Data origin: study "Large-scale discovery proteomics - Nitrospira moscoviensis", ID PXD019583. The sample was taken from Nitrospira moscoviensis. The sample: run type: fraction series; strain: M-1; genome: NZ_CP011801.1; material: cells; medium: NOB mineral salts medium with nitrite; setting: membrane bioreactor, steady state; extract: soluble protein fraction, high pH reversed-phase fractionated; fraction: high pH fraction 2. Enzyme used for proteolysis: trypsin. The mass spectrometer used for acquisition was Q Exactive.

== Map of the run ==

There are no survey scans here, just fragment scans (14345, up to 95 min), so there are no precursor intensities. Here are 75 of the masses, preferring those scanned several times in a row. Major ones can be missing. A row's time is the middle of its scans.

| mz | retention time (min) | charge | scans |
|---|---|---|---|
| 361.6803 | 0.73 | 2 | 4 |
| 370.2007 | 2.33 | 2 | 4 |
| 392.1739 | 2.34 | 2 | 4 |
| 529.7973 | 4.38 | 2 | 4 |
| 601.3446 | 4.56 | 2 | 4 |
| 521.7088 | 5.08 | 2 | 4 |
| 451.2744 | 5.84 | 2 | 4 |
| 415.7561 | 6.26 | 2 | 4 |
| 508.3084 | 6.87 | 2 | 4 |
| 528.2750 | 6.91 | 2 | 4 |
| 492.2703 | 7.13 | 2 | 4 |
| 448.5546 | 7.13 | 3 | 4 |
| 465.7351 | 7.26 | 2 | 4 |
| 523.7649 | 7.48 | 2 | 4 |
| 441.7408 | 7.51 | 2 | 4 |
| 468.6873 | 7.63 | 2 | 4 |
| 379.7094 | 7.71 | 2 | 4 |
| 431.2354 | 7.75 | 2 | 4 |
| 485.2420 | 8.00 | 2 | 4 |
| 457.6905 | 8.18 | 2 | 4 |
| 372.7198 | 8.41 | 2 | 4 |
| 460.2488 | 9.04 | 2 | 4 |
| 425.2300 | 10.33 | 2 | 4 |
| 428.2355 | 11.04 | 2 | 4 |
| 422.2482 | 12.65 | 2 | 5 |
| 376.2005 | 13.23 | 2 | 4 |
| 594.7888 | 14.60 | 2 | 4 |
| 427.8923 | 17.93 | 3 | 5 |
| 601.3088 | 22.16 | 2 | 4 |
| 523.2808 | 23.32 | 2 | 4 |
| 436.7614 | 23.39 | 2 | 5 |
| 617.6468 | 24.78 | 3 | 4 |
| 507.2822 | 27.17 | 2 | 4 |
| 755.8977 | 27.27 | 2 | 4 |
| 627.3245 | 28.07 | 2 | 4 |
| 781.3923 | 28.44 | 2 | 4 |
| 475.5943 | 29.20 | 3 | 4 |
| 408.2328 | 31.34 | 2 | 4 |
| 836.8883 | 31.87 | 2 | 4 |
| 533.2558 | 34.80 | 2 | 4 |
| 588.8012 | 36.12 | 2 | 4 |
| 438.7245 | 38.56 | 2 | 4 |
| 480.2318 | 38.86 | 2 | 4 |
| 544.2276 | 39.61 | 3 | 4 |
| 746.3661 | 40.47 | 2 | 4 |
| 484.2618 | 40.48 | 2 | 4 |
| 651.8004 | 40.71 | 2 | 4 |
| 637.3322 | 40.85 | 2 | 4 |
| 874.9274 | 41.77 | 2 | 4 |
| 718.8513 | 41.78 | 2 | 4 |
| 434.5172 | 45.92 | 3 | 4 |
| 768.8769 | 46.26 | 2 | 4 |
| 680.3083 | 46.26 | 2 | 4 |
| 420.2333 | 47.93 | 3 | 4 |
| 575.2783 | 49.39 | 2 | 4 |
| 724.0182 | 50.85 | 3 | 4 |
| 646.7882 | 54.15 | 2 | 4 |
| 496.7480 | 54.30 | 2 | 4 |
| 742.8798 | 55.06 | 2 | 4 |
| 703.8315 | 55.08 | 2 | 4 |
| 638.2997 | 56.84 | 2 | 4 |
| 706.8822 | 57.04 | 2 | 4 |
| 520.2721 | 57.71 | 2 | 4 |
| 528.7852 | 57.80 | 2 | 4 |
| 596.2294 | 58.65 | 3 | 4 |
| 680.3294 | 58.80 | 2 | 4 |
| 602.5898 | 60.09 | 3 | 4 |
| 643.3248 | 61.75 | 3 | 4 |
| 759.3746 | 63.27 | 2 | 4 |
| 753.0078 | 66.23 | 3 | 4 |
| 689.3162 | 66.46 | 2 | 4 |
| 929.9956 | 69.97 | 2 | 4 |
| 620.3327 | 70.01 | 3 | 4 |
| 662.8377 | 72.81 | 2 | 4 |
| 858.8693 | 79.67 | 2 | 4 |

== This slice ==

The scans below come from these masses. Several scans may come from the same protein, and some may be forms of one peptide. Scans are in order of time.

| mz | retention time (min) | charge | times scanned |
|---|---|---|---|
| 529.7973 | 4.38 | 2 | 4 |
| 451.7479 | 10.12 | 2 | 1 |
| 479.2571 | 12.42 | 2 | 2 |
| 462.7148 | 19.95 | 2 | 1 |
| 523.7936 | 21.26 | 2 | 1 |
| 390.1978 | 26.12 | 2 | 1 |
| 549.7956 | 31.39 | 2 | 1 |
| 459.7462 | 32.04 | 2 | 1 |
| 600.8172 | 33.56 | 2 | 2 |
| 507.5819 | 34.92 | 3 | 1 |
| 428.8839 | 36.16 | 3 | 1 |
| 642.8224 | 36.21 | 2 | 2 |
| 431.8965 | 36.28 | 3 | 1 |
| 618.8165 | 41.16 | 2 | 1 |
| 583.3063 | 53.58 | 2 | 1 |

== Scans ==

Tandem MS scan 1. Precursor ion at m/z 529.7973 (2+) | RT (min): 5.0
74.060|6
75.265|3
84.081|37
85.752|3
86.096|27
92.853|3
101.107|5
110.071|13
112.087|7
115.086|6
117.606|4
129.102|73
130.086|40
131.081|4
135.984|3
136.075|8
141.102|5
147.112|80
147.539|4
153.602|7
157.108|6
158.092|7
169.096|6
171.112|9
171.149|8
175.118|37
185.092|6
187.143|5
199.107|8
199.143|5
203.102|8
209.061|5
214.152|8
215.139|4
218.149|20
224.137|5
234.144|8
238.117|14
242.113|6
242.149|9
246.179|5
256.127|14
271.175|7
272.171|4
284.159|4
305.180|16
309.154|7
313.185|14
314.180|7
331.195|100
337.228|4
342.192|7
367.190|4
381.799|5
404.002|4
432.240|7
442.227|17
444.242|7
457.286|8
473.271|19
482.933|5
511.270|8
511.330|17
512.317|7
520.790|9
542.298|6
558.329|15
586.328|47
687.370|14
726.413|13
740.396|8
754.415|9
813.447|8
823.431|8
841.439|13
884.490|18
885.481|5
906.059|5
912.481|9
First choice: RNTTIPASAK
How sure: 0.98
Peak labels: 74.060: imm(T); 84.081: imm(K-NH3); 86.096: imm(L/I); 101.107: imm(K); 112.087: imm(R-NH3); 129.102: y1-H2O; 130.086: y1-NH3; 147.112: y1; 218.149: y2; 238.117: int. PAS-H2O; 256.127: int. PAS; 305.180: y3; 342.192: b6^2; 473.271: y5; 520.790: precursor-H2O^2; 558.329: a5; 586.328: b5; 754.415: b7; 813.447: a8; 823.431: b8-H2O; 841.439: b8; 884.490: y9-H2O; 912.481: b9

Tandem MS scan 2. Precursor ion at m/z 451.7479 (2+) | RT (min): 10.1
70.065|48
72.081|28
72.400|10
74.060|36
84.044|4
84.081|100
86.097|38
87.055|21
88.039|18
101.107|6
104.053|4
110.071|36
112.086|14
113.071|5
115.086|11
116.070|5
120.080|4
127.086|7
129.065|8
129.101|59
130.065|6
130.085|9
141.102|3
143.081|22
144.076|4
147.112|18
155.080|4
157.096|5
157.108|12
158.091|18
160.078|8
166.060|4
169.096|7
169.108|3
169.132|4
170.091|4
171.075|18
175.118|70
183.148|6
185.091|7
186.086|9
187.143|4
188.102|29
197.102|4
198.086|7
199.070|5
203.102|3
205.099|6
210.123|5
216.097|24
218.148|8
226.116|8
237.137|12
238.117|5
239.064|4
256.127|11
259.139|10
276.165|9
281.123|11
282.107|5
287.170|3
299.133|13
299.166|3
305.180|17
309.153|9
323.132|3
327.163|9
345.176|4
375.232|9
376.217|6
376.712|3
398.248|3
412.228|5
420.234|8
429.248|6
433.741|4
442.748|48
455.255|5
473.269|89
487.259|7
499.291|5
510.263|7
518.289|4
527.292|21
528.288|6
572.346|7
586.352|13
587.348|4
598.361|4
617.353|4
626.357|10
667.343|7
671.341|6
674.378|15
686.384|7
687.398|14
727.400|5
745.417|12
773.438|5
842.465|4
Against scan 1, this peptide measures about 156.10 Da lighter. The peaks in common include scan 1's y1, y2, y3 and y5.
First choice: NTTIPASAK
How sure: 0.99
Peak labels: 70.065: imm(P); 74.060: imm(T); 84.081: imm(K-NH3); 86.097: imm(L/I); 87.055: a1; 101.107: imm(K); 129.101: y1-H2O; 130.085: y1-NH3; 147.112: y1; 188.102: a2; 198.086: b2-H2O; 199.070: b2-NH3; 216.097: b2; 218.148: y2; 237.137: y5^2; 238.117: int. PAS-H2O; 256.127: int. PAS; 287.170: y3-H2O; 299.133: b3-H2O; 305.180: y3; 327.163: int. PASA; 376.217: y4; 455.255: y5-H2O; 473.269: y5; 586.352: y6; 667.343: b7-H2O; 687.398: y7
Further peaks fit a co-eluting peptide: RGALEVTR [z=2] - 175.118: y1; 276.165: y2; 375.232: y3; 398.248: b4; 527.292: b5; 626.357: b6; 727.400: b7; 745.417: y7

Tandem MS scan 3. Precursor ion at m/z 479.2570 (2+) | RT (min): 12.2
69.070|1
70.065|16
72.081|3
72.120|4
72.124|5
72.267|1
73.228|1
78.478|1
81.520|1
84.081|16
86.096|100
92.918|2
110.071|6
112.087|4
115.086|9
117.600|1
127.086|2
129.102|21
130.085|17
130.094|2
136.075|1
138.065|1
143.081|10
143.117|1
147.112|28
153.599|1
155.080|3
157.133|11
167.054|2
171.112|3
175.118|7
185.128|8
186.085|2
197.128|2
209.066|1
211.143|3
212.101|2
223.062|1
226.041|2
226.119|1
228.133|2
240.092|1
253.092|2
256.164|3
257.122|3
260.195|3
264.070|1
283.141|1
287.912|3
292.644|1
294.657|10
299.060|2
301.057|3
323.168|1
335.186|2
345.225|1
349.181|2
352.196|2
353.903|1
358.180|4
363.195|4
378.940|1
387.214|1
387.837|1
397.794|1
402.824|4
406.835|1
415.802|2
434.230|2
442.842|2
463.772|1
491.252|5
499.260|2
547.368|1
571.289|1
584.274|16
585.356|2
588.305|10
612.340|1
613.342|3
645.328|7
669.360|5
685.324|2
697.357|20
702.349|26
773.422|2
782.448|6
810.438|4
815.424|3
First choice: AALGGPGASTR
How sure: 0.99
Peak labels: 70.065: imm(P); 86.096: imm(L/I); 112.087: imm(R-NH3); 115.086: a2; 127.086: int. GP-CO; 143.081: b2; 143.117: int. LG-CO; 155.080: int. GP; 157.133: int. AL-CO; 171.112: int. LG; 175.118: y1; 185.128: int. AL; 212.101: int. GGP; 226.119: int. PGA; 228.133: int. LGG; 256.164: b3; 283.141: int. GPGA; 294.657: y6^2; 323.168: y7^2; 352.196: b5-H2O; 363.195: y3; 434.230: y4; 491.252: y5; 588.305: y6; 645.328: y7; 685.324: y8-NH3; 702.349: y8; 815.424: y9

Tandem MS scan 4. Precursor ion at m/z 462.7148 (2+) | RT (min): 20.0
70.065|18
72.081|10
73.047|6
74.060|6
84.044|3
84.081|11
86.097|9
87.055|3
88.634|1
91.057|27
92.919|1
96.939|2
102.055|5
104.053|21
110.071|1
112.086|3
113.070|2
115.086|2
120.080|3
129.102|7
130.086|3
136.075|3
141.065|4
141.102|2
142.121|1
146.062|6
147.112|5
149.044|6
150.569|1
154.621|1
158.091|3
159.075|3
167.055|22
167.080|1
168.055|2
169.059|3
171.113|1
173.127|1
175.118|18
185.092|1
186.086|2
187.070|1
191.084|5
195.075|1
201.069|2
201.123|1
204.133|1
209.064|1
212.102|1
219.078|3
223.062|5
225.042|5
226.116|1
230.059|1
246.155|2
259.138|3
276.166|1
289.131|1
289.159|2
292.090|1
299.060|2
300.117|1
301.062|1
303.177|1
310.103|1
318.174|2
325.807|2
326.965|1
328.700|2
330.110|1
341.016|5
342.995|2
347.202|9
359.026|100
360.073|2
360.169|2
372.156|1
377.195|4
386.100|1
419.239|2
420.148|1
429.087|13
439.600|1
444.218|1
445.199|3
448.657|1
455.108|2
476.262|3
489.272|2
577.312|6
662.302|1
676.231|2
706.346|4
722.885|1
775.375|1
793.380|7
First choice: MSETVMAR
How sure: 0.99
Peak labels: 72.081: imm(V); 74.060: imm(T); 84.044: imm(E-H2O); 102.055: imm(E); 104.053: imm(M); 112.086: imm(R-NH3); 158.091: y1-NH3; 175.118: y1; 191.084: a2; 201.069: b2-H2O; 219.078: b2; 246.155: y2; 289.159: y5^2; 330.110: b3-H2O; 360.169: y3-NH3; 377.195: y3; 476.262: y4; 577.312: y5; 706.346: y6; 775.375: y7-H2O; 793.380: y7

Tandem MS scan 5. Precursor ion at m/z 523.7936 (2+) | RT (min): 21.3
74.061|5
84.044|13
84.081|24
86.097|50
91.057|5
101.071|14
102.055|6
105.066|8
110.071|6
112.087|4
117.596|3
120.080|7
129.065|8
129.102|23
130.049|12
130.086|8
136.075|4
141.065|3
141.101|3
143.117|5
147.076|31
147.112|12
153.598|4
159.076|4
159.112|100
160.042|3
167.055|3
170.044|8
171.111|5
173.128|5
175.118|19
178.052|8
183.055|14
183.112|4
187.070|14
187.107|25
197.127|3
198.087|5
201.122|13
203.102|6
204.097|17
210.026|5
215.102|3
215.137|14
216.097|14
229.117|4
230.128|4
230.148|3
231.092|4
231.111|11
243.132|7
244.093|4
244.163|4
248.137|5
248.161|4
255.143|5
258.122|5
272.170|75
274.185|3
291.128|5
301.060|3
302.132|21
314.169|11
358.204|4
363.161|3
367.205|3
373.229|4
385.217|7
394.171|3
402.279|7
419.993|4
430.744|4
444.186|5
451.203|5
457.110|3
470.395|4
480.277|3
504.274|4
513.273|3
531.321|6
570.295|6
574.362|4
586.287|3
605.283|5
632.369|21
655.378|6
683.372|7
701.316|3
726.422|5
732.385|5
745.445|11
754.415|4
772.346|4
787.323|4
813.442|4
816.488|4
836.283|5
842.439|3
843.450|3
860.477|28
First choice: SVDLTEVRK
How sure: 0.99
Peak labels: 74.061: imm(T); 84.044: imm(E-H2O); 84.081: imm(K-NH3); 86.097: imm(L/I); 102.055: imm(E); 112.087: imm(R-NH3); 129.102: y1-H2O; 130.086: y1-NH3; 147.112: y1; 159.112: a2; 187.107: b2; 302.132: b3; 367.205: int. EVR-H2O; 373.229: y6^2; 385.217: int. EVR; 402.279: y3; 430.744: y7^2; 480.277: y8^2; 531.321: y4; 632.369: y5; 745.445: y6; 843.450: y7-NH3; 860.477: y7

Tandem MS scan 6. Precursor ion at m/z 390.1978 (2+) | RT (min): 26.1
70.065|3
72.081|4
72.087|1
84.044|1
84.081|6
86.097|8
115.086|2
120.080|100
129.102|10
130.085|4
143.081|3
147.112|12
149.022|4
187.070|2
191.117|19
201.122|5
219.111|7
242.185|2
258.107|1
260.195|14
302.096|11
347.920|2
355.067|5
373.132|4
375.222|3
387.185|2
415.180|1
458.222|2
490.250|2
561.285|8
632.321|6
First choice: FAADDLK
How sure: 0.99
Peak labels: 84.081: imm(K-NH3); 86.097: imm(L/I); 115.086: int. AA-CO; 120.080: imm(F); 129.102: y1-H2O; 130.085: y1-NH3; 143.081: int. AA; 147.112: y1; 187.070: int. AD; 191.117: a2; 219.111: b2; 242.185: y2-H2O; 258.107: int. AAD; 260.195: y2; 302.096: int. ADD; 373.132: int. AADD; 375.222: y3; 415.180: int. ADDL; 490.250: y4; 561.285: y5; 632.321: y6

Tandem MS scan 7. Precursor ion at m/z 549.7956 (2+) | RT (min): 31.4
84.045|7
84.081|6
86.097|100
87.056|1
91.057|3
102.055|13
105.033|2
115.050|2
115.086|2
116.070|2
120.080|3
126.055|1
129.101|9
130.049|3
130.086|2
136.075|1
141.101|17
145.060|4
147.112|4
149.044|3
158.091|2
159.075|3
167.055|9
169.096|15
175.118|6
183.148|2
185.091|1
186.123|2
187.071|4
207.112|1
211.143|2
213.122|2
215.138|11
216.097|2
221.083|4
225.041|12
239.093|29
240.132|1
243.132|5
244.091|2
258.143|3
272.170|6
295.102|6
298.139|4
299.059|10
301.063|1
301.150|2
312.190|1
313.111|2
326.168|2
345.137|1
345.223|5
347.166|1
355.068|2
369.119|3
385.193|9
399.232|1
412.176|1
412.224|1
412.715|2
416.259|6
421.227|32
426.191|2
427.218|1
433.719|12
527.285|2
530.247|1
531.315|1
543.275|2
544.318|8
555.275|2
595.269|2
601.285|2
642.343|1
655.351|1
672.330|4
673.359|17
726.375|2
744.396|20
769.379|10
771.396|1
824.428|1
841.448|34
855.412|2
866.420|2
First choice: SGLPAEQAGLR
How sure: 0.99
Peak labels: 84.045: imm(E-H2O); 86.097: imm(L/I); 102.055: imm(E); 141.101: int. PA-CO; 145.060: b2; 158.091: y1-NH3; 169.096: int. PA; 175.118: y1; 183.148: int. LP-CO; 211.143: int. LP; 240.132: b3-H2O; 258.143: b3; 298.139: int. PAE; 345.223: y3; 399.232: y4-NH3; 412.224: y8-H2O^2; 412.715: y8-NH3^2; 416.259: y4; 421.227: y8^2; 544.318: y5; 555.275: b6; 655.351: y6-H2O; 673.359: y6; 744.396: y7; 824.428: y8-NH3; 841.448: y8

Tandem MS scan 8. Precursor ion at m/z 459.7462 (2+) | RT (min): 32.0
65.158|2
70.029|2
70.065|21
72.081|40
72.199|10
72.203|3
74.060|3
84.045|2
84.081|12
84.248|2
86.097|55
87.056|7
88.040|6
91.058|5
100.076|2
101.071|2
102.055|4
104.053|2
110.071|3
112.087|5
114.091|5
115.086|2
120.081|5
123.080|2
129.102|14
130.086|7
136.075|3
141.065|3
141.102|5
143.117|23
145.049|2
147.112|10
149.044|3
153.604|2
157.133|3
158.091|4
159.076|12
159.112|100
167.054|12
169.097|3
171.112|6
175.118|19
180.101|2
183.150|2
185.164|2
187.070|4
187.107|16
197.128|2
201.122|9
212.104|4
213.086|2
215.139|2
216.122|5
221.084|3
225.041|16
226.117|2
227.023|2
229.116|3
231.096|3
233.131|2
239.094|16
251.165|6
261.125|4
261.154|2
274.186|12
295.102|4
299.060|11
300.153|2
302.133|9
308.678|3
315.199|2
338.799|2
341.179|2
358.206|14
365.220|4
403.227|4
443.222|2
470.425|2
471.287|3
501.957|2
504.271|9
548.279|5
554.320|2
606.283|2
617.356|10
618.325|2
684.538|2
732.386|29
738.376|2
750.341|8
Against scan 5, the neutral mass is about 128.09 Da lighter. Shared peaks include that scan's b2 and b3. Moved by the same mass: that scan's y3 to 274.186 (y2 here), y4 to 403.227 (y3 here), y5 to 504.271 (y4 here), y6 to 617.356 (y5 here), y7 to 732.386 (y6 here).
First choice: SVDLTEVR
How sure: 0.99
Peak labels: 72.081: imm(V); 74.060: imm(T); 84.045: imm(E-H2O); 86.097: imm(L/I); 88.040: imm(D); 102.055: imm(E); 112.087: imm(R-NH3); 158.091: y1-NH3; 159.112: a2; 169.097: b2-H2O; 175.118: y1; 187.107: b2; 197.128: int. LT-H2O; 201.122: int. DL-CO; 213.086: int. TE-H2O; 215.139: int. LT; 229.116: int. DL; 231.096: int. TE; 274.186: y2; 302.133: b3; 403.227: y3; 504.271: y4; 617.356: y5; 732.386: y6

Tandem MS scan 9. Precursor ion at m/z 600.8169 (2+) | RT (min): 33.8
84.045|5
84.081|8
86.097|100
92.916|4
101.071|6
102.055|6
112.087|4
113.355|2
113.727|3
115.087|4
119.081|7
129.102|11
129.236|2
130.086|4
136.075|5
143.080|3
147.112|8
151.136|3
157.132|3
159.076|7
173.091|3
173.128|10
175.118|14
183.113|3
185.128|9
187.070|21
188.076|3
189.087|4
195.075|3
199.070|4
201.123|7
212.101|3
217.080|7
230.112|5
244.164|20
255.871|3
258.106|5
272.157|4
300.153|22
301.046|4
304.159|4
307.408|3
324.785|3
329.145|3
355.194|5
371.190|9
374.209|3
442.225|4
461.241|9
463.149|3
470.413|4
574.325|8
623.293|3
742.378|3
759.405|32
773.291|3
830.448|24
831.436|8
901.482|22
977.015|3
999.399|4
First choice: DALAAGQISQAR
How sure: 0.99
Peak labels: 84.045: imm(Q-NH3); 86.097: imm(L/I); 101.071: imm(Q); 112.087: imm(R-NH3); 115.087: int. AA-CO; 143.080: int. AA; 157.132: int. AL-CO; 159.076: a2; 173.128: int. IS-CO; 175.118: y1; 183.113: int. IS-H2O; 185.128: int. AL; 187.070: b2; 188.076: b2 M+1; 201.123: int. IS; 272.157: a3; 300.153: b3; 371.190: b4; 374.209: y3; 442.225: b5; 461.241: y4; 574.325: y5; 742.378: y7-NH3; 759.405: y7; 830.448: y8; 901.482: y9

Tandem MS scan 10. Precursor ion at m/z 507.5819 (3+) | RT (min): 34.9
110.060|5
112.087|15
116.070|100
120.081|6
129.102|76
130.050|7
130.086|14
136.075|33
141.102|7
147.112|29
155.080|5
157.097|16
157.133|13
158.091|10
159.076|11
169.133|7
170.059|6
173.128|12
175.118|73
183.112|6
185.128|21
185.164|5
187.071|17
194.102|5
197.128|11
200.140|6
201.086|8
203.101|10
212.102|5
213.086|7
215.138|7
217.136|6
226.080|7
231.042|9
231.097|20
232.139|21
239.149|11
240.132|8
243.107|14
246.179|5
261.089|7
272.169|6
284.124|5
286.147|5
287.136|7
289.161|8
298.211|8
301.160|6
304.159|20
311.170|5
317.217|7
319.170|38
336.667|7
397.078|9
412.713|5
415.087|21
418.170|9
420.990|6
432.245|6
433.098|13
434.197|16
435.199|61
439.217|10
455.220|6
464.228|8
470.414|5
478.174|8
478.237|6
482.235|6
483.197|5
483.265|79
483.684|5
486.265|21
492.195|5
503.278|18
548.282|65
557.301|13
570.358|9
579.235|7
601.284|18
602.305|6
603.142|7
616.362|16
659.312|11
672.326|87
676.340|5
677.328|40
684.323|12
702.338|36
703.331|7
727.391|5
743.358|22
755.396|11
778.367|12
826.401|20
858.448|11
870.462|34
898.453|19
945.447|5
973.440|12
First choice: VRTEADATEIMER
How sure: 0.99
Peak labels: 112.087: imm(R-NH3); 120.081: b2-NH3^2; 158.091: y1-NH3; 175.118: y1; 239.149: b2-NH3; 286.147: y2-H2O; 287.136: y2-NH3; 304.159: y2; 336.667: b6^2; 418.170: y3-NH3; 435.199: y3; 486.265: b4; 548.282: y4; 557.301: b5; 659.312: y5-H2O; 672.326: b6; 677.328: y5; 743.358: b7; 778.367: y6; 826.401: b8-H2O; 973.440: b9
Further peaks fit a co-eluting peptide: GVNQLADAVK [z=2] - 147.112: y1; 157.097: b2; 246.179: y2; 317.217: y3; 432.245: y4; 503.278: y5; 616.362: y6

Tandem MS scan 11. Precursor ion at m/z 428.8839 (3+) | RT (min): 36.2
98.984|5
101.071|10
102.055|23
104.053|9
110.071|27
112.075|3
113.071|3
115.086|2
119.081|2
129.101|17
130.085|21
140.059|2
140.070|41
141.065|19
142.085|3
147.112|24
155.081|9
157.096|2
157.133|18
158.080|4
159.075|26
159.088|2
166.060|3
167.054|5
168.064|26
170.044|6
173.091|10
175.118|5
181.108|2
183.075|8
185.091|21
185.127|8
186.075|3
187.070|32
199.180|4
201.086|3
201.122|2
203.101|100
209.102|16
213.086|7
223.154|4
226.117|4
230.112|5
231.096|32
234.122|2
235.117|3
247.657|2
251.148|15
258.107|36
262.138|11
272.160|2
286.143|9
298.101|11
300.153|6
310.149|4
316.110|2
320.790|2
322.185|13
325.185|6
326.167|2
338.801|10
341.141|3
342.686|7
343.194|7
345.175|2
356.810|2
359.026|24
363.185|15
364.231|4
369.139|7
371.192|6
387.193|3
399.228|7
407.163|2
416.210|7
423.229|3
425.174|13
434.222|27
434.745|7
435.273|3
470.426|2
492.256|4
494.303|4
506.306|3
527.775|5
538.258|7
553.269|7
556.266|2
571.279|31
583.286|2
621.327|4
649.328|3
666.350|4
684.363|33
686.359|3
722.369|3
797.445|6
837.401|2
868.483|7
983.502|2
First choice: TEADAILHATDK
How sure: 0.99
Peak labels: 102.055: imm(E); 110.071: imm(H); 129.101: y1-H2O; 130.085: y1-NH3; 147.112: y1; 157.133: int. AI-CO; 159.075: int. AD-CO; 173.091: y3-H2O^2; 183.075: int. EA-H2O; 185.127: int. AI; 187.070: int. AD; 201.086: int. EA; 203.101: a2; 209.102: y4-NH3^2; 213.086: b2-H2O; 223.154: int. LH-CO; 231.096: b2; 251.148: int. LH; 258.107: int. ADA; 262.138: y2; 286.143: y5^2; 298.101: int. EAD-H2O; 300.153: int. DAI; 310.149: int. HAT; 316.110: int. EAD; 322.185: int. LHA; 342.686: y6^2; 345.175: y3-H2O; 363.185: y3; 364.231: int. ILH; 371.192: int. ADAI; 399.228: y7^2; 416.210: y4-H2O; 423.229: int. LHAT; 425.174: int. HATD; 434.222: y4; 434.745: y8^2; 492.256: y9^2; 527.775: y10^2; 553.269: y5-H2O; 571.279: y5; 583.286: y11-H2O^2; 666.350: y6-H2O; 684.363: y6; 797.445: y7; 868.483: y8; 983.502: y9

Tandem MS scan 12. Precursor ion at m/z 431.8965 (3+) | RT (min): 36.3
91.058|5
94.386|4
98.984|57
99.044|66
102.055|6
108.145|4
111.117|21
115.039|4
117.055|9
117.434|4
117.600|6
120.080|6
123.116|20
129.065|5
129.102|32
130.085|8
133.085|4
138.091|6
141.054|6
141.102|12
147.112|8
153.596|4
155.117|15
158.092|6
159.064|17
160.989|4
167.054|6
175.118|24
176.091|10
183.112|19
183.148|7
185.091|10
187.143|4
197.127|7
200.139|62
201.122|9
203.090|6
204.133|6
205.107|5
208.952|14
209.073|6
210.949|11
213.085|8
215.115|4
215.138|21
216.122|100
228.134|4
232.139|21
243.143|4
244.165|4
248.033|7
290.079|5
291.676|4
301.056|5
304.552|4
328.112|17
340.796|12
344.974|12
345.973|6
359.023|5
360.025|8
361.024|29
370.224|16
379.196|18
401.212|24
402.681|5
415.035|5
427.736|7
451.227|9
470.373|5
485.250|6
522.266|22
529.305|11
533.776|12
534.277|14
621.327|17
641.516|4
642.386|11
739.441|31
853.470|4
First choice: NLPDDPLKPER
How sure: 0.99
Peak labels: 102.055: imm(E); 158.092: y1-NH3; 175.118: y1; 200.139: a2; 228.134: b2; 328.112: int. PDD; 370.224: y6^2; 401.212: y3; 427.736: y7^2; 485.250: y8^2; 529.305: y4; 533.776: y9^2; 534.277: y9^2 M+1; 642.386: y5; 739.441: y6

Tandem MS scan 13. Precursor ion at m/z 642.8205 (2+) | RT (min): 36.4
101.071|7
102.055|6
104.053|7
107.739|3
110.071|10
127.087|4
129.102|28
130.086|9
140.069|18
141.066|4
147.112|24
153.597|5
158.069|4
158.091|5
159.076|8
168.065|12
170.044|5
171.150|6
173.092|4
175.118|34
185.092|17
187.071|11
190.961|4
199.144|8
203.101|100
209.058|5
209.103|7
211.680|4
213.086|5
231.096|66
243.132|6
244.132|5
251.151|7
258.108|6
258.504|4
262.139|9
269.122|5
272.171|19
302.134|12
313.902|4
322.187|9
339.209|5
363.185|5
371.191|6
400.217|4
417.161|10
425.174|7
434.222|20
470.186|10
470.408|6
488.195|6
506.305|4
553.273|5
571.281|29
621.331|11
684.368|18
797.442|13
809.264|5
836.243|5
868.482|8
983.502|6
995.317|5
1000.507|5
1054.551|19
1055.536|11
Same neutral mass as scan 11, in a different charge state and at about the same time. Recurring here: scan 11's y2, y3, y4, y5, y6, y7, y8 and y9.
First choice: TEADAILHATDK
How sure: 0.99
Peak labels: 102.055: imm(E); 110.071: imm(H); 129.102: y1-H2O; 130.086: y1-NH3; 147.112: y1; 159.076: int. AD-CO; 173.092: int. AT; 187.071: int. AD; 203.101: a2; 209.103: int. HA; 213.086: b2-H2O; 231.096: b2; 244.132: y2-H2O; 251.151: int. LH; 258.108: int. ADA; 262.139: y2; 302.134: b3; 322.187: int. LHA; 363.185: y3; 371.191: int. ADAI; 417.161: b4; 425.174: int. HATD; 434.222: y4; 470.186: b5-H2O; 488.195: b5; 553.273: y5-H2O; 571.281: y5; 684.368: y6; 797.442: y7; 868.482: y8; 983.502: y9; 1054.551: y10

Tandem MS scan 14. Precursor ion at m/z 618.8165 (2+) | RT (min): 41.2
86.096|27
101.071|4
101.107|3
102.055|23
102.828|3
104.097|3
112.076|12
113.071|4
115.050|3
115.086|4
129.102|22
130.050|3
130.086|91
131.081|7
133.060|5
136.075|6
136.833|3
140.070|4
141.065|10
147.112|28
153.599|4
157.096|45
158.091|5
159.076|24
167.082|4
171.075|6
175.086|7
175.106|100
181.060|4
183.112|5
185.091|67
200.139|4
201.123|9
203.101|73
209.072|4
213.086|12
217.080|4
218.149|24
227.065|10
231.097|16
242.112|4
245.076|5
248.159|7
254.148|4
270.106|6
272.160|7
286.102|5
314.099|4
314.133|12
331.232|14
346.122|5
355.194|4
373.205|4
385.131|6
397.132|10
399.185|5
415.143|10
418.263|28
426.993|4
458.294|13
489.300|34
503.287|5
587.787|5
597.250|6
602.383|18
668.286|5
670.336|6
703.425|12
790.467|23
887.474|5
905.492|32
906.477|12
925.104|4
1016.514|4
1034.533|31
First choice: TTEDSTLASLAK
How sure: 0.99
Peak labels: 86.096: imm(L/I); 101.107: imm(K); 102.055: imm(E); 129.102: y1-H2O; 130.086: y1-NH3; 131.081: int. AS-CO; 141.065: int. AS-H2O; 147.112: y1; 159.076: int. AS; 175.106: a2; 185.091: b2-H2O; 200.139: y2-H2O; 201.123: y2-NH3; 203.101: b2; 213.086: int. TE-H2O; 217.080: int. ED-CO; 218.149: y2; 227.065: int. ED-H2O; 231.097: int. TE; 245.076: int. ED; 254.148: int. LAS-H2O; 272.160: int. LAS; 314.133: b3-H2O; 331.232: y3; 346.122: int. TED; 373.205: int. STLA; 418.263: y4; 489.300: y5; 602.383: y6; 703.425: y7; 790.467: y8; 887.474: y9-H2O; 905.492: y9; 1016.514: y10-H2O; 1034.533: y10

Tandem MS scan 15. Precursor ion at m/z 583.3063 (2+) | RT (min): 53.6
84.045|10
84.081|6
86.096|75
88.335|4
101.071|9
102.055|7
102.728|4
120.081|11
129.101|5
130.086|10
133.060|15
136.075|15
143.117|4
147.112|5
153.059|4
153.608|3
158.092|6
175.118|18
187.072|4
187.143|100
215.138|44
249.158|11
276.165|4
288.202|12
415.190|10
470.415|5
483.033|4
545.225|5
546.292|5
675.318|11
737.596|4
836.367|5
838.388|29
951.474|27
First choice: TLLYEEELR
How sure: 0.99
Peak labels: 84.045: imm(E-H2O); 86.096: imm(L/I); 102.055: imm(E); 136.075: imm(Y); 158.092: y1-NH3; 175.118: y1; 187.143: a2; 215.138: b2; 288.202: y2; 838.388: y6; 951.474: y7

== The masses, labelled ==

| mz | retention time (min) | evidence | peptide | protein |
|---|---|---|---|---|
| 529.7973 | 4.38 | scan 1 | RNTTIPASAK | dnaK |
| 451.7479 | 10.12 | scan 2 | NTTIPASAK | dnaK |
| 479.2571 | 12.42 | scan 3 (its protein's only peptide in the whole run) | AALGGPGASTR | lpxB (rests on one peptide) |
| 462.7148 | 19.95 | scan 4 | MSETVMAR | ybbA |
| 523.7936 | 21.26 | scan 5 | SVDLTEVRK | ADP/GDP-polyphosphate phosphotransferase (A0A0K2GHC4) |
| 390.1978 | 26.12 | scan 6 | FAADDLK | dnaK |
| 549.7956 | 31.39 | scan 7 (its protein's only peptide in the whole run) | SGLPAEQAGLR | PDZ domain-containing protein (A0A0K2GGA6) (rests on one peptide) |
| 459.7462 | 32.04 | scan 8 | SVDLTEVR | ADP/GDP-polyphosphate phosphotransferase (A0A0K2GHC4) |
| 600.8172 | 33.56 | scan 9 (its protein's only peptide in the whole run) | DALAAGQISQAR | cobD (rests on one peptide) |
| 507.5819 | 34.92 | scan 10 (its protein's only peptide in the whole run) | VRTEADATEIMER | Ferredoxin, 2Fe-2S (A0A0K2G9D9) (rests on one peptide) |
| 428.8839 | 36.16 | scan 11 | TEADAILHATDK | dnaK |
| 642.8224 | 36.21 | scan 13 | TEADAILHATDK | dnaK |
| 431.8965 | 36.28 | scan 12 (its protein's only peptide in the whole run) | NLPDDPLKPER | Uncharacterized protein (A0A088NA15) (rests on one peptide) |
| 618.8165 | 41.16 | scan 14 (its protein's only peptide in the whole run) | TTEDSTLASLAK | trpH (rests on one peptide) |
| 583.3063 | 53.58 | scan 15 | TLLYEEELR | ADP/GDP-polyphosphate phosphotransferase (A0A0K2GHC4) |

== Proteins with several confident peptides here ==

- Scans 1, 2, 6, 11 and 13: 4 peptides of Chaperone protein DnaK (dnaK, A0A0K2GIK4). These scans cover residues 401-410, 508-514 and 523-534 of its 606 residues.
- Scans 5, 8 and 15: 3 peptides of ADP/GDP-polyphosphate phosphotransferase (NITMOv2_3951, A0A0K2GHC4). These scans cover residues 80-97 of its 337 residues.